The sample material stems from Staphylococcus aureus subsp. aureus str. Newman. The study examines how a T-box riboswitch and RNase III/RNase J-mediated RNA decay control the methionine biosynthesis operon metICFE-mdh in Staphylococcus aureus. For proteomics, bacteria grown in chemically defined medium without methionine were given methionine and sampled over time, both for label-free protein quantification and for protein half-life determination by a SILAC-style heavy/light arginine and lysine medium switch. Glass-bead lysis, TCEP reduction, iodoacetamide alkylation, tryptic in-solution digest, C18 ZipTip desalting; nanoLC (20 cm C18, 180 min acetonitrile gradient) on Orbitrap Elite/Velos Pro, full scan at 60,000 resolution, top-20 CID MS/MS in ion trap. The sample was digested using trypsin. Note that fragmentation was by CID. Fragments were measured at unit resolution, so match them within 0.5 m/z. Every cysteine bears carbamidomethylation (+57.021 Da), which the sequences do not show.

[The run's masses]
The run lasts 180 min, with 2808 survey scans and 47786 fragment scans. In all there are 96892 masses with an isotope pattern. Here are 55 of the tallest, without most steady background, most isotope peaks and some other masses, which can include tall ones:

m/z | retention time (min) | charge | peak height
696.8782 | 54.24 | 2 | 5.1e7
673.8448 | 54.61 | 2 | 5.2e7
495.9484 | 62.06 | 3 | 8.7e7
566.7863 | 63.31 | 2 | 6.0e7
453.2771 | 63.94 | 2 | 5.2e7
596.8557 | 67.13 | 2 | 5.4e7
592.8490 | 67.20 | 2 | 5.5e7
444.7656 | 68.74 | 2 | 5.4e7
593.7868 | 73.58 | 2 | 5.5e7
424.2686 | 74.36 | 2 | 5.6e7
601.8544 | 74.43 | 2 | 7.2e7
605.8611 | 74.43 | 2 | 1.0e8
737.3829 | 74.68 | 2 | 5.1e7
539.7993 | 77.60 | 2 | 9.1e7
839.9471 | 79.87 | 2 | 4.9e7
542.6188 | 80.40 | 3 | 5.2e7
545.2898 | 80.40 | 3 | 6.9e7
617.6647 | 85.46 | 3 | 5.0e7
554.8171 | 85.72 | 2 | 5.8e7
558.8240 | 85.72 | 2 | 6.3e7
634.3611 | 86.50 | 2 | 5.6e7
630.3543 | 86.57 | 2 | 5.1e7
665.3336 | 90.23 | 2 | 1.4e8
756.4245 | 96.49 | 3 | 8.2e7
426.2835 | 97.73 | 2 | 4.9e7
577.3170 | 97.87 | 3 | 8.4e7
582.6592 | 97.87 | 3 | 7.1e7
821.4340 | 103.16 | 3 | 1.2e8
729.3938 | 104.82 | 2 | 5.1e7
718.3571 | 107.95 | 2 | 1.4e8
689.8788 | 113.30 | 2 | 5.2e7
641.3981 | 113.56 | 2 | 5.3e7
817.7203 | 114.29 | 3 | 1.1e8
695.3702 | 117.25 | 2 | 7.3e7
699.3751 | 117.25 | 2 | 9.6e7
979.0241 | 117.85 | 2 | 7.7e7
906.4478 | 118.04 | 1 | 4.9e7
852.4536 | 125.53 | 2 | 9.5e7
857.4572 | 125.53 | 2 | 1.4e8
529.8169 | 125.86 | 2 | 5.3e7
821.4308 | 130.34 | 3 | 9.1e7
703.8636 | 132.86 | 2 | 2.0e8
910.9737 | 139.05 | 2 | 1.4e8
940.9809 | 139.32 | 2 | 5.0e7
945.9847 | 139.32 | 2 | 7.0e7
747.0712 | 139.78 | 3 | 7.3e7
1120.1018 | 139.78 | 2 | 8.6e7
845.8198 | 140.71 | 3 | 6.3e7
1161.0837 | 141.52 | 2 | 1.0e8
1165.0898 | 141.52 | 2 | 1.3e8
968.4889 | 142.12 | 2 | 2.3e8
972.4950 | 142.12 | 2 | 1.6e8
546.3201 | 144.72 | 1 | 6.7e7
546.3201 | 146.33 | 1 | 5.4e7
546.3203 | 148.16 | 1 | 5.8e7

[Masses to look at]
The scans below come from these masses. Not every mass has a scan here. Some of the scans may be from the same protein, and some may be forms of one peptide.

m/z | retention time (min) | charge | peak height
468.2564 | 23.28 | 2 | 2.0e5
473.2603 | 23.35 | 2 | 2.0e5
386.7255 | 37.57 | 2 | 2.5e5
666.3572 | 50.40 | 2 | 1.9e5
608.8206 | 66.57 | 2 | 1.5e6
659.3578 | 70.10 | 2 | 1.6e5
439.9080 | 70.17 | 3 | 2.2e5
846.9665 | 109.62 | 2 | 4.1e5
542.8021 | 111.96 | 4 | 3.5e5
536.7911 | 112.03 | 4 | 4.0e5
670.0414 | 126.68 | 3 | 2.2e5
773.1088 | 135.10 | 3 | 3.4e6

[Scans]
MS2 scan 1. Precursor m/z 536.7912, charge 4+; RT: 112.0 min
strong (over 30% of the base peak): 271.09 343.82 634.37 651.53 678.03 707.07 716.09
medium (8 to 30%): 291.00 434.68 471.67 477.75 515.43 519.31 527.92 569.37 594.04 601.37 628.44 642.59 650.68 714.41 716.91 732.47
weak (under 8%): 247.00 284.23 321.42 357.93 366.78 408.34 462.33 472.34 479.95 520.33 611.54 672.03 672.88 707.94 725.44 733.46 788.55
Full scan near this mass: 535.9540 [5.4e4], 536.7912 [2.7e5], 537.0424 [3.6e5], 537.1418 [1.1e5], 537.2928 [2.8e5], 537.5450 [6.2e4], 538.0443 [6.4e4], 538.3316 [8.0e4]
Peak annotations: y_2 +HK 284.23, y_5 +GLD 569.37, y_6 +Y 732.47, y_6++ 366.78, y_10++ 594.04, y_11++ +D 651.53, y_12++ +E 716.09, y_12+++ 477.75, y_13+++ +I 515.43, y_16+++ +KDI 634.37, y_17+++ +M 678.03, b_5 601.37, b_6 +I 714.41, b_8++ +ED 479.95, b_11++ +VNK 650.68, b_12++ +I 707.07, b_13++ +Y 788.55, y_6 M+1 733.46
Peptide: LMKDIIEDVNKIYGLDHK [very strong]
Source protein: Uncharacterized protein (NWMN_0948, A0A0H3KFN5)

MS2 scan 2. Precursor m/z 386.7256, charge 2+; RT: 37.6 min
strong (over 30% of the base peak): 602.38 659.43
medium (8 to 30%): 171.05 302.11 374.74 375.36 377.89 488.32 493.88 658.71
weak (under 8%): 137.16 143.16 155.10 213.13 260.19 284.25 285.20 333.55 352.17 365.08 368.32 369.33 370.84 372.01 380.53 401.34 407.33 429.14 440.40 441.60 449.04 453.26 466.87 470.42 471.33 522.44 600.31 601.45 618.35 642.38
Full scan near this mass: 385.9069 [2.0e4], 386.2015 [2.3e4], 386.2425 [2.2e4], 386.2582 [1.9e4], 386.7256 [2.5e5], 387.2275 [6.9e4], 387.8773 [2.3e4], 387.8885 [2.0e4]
Peak annotations: y_1 +K[Label:13C(6)15N(2)] 155.10, y_2 +F 302.11, y_3 +V 401.34, y_4 +S 488.32, y_5 +N 602.38, y_6 +G 659.43, b_2 +IG 171.05, b_6 618.35, y_1-H2O 137.16, y_2-H2O 284.25, y_6-NH3 642.38, b_5-H2O 453.26, b_6-H2O 600.31, b_6-NH3 601.45, a_2 143.16, p-H2O++ 377.89
Peptide: IGNSVFK[Label:13C(6)15N(2)] [very strong]
Source protein: Uncharacterized protein (NWMN_0948, A0A0H3KFN5)

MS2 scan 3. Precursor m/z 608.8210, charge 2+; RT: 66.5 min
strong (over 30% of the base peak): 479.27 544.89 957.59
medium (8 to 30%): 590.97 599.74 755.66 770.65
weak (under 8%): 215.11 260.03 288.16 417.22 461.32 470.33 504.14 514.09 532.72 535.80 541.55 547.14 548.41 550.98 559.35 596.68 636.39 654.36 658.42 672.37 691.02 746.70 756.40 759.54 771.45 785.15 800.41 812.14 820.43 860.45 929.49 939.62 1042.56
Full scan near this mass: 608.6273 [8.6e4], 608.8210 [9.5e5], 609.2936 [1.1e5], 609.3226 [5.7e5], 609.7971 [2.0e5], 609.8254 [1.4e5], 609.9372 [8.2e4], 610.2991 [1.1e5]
Peak annotations: y_3 +ELR 417.22, y_5 +IQ 658.42, y_6 +T 759.54, y_7 +T 860.45, y_8 +P 957.59, y_8++ 479.27, y_9++ +M 544.89, b_3 +GAM 260.03, b_6 +PTT 559.35, b_7 +I 672.37, b_8 +Q 800.41, b_9 +E 929.49, b_10 +L 1042.56, y_8-H2O++ 470.33, b_7-H2O 654.36, p-H2O++ 599.74
Peptide: GAMPTTIQELR [very strong]
Source protein: Uncharacterized protein (NWMN_0948, A0A0H3KFN5)

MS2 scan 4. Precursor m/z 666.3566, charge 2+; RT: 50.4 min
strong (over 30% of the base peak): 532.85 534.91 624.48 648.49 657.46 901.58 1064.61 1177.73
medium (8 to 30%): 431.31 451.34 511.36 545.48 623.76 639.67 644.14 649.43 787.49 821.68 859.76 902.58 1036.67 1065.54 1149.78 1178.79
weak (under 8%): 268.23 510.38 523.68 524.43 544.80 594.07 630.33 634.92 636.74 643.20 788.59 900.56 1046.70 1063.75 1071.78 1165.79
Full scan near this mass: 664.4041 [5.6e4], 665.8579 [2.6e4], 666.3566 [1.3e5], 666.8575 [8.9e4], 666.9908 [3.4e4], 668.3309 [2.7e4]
Peak annotations: y_2 +IK[Label:13C(6)15N(2)] 268.23, y_3 +Y 431.31, y_4 +N 545.48, y_6 +IY 821.68, y_9 +QSE 1165.79, b_4 511.36, b_5 +I 624.48, b_6 +Y 787.49, b_7 +N 901.58, b_7++ 451.34, b_8 +Y 1064.61, b_8++ 532.85, b_9 +I 1177.73, y_8-H2O++ 510.38, b_8-H2O 1046.70, a_8 1036.67, a_9 1149.78, p-H2O++ 657.46, b_6 M+1 788.59, b_7 M+1 902.58, b_8 M+1 1065.54, b_9 M+1 1178.79
Peptide: R[Label:13C(6)15N(4)]QSEIYNYIK[Label:13C(6)15N(2)] [very strong]
Source protein: LexA repressor (lexA, A6QGP1)

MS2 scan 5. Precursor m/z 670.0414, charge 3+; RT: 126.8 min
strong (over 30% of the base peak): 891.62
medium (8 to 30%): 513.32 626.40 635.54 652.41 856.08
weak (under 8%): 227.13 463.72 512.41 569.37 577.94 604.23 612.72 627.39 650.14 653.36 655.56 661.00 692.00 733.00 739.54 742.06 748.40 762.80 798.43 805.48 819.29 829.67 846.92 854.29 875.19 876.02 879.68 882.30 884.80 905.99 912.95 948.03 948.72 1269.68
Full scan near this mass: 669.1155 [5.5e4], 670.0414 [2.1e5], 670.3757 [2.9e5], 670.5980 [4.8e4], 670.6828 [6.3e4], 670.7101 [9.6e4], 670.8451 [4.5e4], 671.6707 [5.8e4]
Peak annotations: y_4 513.32, y_5 +L 626.40, y_12++ 742.06, y_13++ +L 798.43, y_15++ +AD 891.62, y_16++ +L 948.03, b_2 +IL 227.13, b_10++ 577.94, b_11 +D 1269.68, b_11++ 635.54, b_12++ +I 692.00, b_13++ +L 748.40, y_12-H2O++ 733.00, y_14++ or b_15++ 856.08
Peptide: ILADLEESK[Label:13C(6)15N(2)]FDILSQLR[Label:13C(6)15N(4)] [very strong]
Source protein: Cyclic-di-AMP phosphodiesterase (NWMN_0013, A0A0H3K601)

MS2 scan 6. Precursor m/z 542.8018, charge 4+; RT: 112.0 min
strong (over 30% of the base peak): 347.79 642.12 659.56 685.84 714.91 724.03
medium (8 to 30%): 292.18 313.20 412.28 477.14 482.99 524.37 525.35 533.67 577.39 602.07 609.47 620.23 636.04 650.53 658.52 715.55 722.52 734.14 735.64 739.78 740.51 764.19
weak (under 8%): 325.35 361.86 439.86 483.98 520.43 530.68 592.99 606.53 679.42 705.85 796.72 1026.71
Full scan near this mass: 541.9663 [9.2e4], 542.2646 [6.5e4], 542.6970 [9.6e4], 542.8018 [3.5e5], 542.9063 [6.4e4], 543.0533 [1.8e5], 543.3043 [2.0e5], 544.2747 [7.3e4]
Peak annotations: y_2 +HK[Label:13C(6)15N(2)] 292.18, y_4 +LD 520.43, y_5 +G 577.39, y_6 +Y 740.51, y_10++ 602.07, y_11++ +D 659.56, y_12++ +E 724.03, y_16+++ 642.12, y_17+++ +M 685.84, b_5 609.47, b_6 +I 722.52, b_9++ +EDV 533.67, b_11++ +NK[Label:13C(6)15N(2)] 658.52, b_12++ +I 714.91, b_13++ +Y 796.72, y_10-H2O++ 592.99, b_9-H2O++ 524.37, b_12+++ or y_12-H2O+++ 477.14
Peptide: LMK[Label:13C(6)15N(2)]DIIEDVNK[Label:13C(6)15N(2)]IYGLDHK[Label:13C(6)15N(2)] [very strong]
Source protein: Uncharacterized protein (NWMN_0948, A0A0H3KFN5)

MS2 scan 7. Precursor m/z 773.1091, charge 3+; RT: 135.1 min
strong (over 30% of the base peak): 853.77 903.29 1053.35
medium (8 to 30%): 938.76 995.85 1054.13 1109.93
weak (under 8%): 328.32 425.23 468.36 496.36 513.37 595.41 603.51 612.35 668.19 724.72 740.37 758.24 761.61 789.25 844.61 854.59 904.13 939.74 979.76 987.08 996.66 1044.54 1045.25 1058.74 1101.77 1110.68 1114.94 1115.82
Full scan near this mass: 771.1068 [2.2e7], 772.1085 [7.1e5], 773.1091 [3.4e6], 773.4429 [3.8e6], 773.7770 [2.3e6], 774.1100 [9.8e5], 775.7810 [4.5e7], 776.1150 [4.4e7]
Peak annotations: y_8 740.37, y_20++ 1053.35, y_21++ +I 1109.93, b_16++ 853.77, b_5-H2O 496.36
Peptide: VIIMGHK[Label:13C(6)15N(2)]R[Label:13C(6)15N(4)]PDLDAIGAAIGVSR[Label:13C(6)15N(4)] [moderate]
Source protein: Cyclic-di-AMP phosphodiesterase (NWMN_0013, A0A0H3K601), if the peptide is right

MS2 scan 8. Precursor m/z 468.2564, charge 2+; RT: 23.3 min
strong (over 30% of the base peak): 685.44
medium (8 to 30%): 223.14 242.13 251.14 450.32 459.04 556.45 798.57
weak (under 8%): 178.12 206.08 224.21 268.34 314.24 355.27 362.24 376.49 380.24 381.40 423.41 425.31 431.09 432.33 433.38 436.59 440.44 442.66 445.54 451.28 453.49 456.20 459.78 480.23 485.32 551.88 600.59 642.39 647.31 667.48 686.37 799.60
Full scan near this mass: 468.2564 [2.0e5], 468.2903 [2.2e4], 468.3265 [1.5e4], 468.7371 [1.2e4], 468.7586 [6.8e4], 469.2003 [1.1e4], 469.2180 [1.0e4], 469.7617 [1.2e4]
Peak annotations: y_4 485.32, y_5 +A 556.45, y_6 +E 685.44, y_7 +I 798.57, b_2 +HI 251.14, b_3 +E 380.24, b_4 +A 451.28, y_6-H2O 667.48, b_3-H2O 362.24, a_2 223.14, p-H2O++ 459.04, y_6 M+1 686.37, y_7 M+1 799.60
Peptide: HIEAPVNR [very strong]
Source protein: 2-dehydropantoate 2-reductase (apbA, A0A0H3KAD7)

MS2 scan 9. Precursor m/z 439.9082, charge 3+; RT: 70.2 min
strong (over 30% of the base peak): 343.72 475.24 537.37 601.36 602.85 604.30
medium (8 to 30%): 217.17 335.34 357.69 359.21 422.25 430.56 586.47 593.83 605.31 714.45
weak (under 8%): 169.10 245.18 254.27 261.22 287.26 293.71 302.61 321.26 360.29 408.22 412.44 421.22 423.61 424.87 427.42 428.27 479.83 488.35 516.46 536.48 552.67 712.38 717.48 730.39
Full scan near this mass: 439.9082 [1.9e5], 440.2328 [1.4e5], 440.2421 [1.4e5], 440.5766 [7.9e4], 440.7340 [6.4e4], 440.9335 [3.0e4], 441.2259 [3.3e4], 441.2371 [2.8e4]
Relative to scan 1, the neutral mass is about 826.43 Da lighter. The peaks in common include scan 1's b_5, b_6 and b_8++. Moved by the same mass, divided by the ion's charge: scan 1's y_12++ to 302.61 (y_5++ here).
Peak annotations: y_2 +NK 261.22, y_4 +DV 475.24, y_5 +E 604.30, y_5++ 302.61, y_6 +I 717.48, y_6++ 359.21, y_9++ +KDI 537.37, y_10++ +M 602.85, b_2 +LM 245.18, b_4 +KD 488.35, b_5 +I 601.36, b_6 +I 714.45, b_6++ 357.69, b_7++ +E 422.25, b_8++ +D 479.83, b_10++ +VN 586.47, y_10-H2O++ 593.83, a_2 217.17, y_5 M+1 605.31
Peptide: LMKDIIEDVNK [very strong]
Source protein: Uncharacterized protein (NWMN_0948, A0A0H3KFN5)

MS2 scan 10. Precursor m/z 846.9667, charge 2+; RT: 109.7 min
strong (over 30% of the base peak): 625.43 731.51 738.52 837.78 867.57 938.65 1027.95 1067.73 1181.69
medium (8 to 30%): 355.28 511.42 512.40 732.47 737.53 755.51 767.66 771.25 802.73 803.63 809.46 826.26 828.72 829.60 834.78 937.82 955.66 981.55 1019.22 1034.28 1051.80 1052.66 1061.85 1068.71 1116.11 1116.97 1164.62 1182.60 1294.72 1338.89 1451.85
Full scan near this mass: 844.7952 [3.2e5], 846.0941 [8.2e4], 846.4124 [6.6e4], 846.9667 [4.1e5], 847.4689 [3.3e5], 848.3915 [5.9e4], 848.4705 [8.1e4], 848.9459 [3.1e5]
Peak annotations: y_3 +ISK[Label:13C(6)15N(2)] 355.28, y_5 +GV 511.42, y_6 +N 625.43, y_7 +L 738.52, y_8 +E 867.57, y_9 +A 938.65, y_10 +E 1067.73, y_11 +N 1181.69, y_12 +L 1294.72, b_5 512.40, b_7 +NE 755.51, b_9 +AE 955.66, b_13 1338.89, b_14 +I 1451.85, b_7-H2O 737.53, b_8-NH3 809.46, b_11-H2O or y_11-NH3 1164.62, p-H2O++ 837.78
Peptide: VADLLNEAELNGVISK[Label:13C(6)15N(2)] [very strong]
Source protein: 2-dehydropantoate 2-reductase (apbA, A0A0H3KAD7)

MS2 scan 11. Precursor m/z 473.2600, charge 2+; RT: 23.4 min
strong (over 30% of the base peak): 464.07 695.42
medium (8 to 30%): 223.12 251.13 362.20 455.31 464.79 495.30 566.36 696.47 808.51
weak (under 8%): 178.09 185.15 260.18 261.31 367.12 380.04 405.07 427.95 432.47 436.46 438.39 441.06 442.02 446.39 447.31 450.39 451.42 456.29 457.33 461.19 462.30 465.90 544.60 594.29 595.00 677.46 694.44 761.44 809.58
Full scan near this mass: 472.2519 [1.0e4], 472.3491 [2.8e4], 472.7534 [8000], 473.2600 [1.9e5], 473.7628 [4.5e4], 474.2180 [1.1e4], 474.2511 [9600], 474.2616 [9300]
Relative to scan 8, this peptide measures about 10.01 Da heavier. Recurring here: that scan's b_2. Shifted by that mass: that scan's y_4 to 495.30, y_5 to 566.36, y_6 to 695.42, y_7 to 808.51.
Peak annotations: y_1 +R[Label:13C(6)15N(4)] 185.15, y_4 +PVN 495.30, y_5 +A 566.36, y_6 +E 695.42, y_7 +I 808.51, b_2 +HI 251.13, b_7 761.44, y_6-H2O 677.46, b_3-H2O 362.20, a_2 223.12, p-H2O++ 464.07, y_6 M+1 696.47, y_7 M+1 809.58
Peptide: HIEAPVNR[Label:13C(6)15N(4)] [very strong]
Source protein: 2-dehydropantoate 2-reductase (apbA, A0A0H3KAD7)

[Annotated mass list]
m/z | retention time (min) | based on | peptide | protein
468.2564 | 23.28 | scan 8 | HIEAPVNR | apbA
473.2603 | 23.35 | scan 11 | HIEAPVNR[Label:13C(6)15N(4)] | apbA
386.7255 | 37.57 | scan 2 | IGNSVFK[Label:13C(6)15N(2)] | Uncharacterized protein (A0A0H3KFN5)
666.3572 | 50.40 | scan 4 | R[Label:13C(6)15N(4)]QSEIYNYIK[Label:13C(6)15N(2)] | lexA
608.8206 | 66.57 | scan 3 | GAMPTTIQELR | Uncharacterized protein (A0A0H3KFN5)
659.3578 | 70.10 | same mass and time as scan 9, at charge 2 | LMKDIIEDVNK | Uncharacterized protein (A0A0H3KFN5)
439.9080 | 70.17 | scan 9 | LMKDIIEDVNK | Uncharacterized protein (A0A0H3KFN5)
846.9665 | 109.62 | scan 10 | VADLLNEAELNGVISK[Label:13C(6)15N(2)] | apbA
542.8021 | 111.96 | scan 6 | LMK[Label:13C(6)15N(2)]DIIEDVNK[Label:13C(6)15N(2)]IYGLDHK[Label:13C(6)15N(2)] | Uncharacterized protein (A0A0H3KFN5)
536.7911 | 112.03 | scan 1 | LMKDIIEDVNKIYGLDHK | Uncharacterized protein (A0A0H3KFN5)
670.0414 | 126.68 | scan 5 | ILADLEESK[Label:13C(6)15N(2)]FDILSQLR[Label:13C(6)15N(4)] | Cyclic-di-AMP phosphodiesterase (A0A0H3K601)
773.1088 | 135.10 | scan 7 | VIIMGHK[Label:13C(6)15N(2)]R[Label:13C(6)15N(4)]PDLDAIGAAIGVSR[Label:13C(6)15N(4)] (uncertain) | Cyclic-di-AMP phosphodiesterase (A0A0H3K601), if the peptide is right

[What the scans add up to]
- Scans 1, 2, 3, 6 and 9: 4 peptides of Uncharacterized protein (NWMN_0948, A0A0H3KFN5). These scans cover residues 15-21, 29-39 and 75-92 of its 180 residues.
- Scans 8, 10 and 11: 2 peptides of 2-dehydropantoate 2-reductase (apbA, A0A0H3KAD7). These scans cover residues 163-178 and 287-294 of its 311 residues.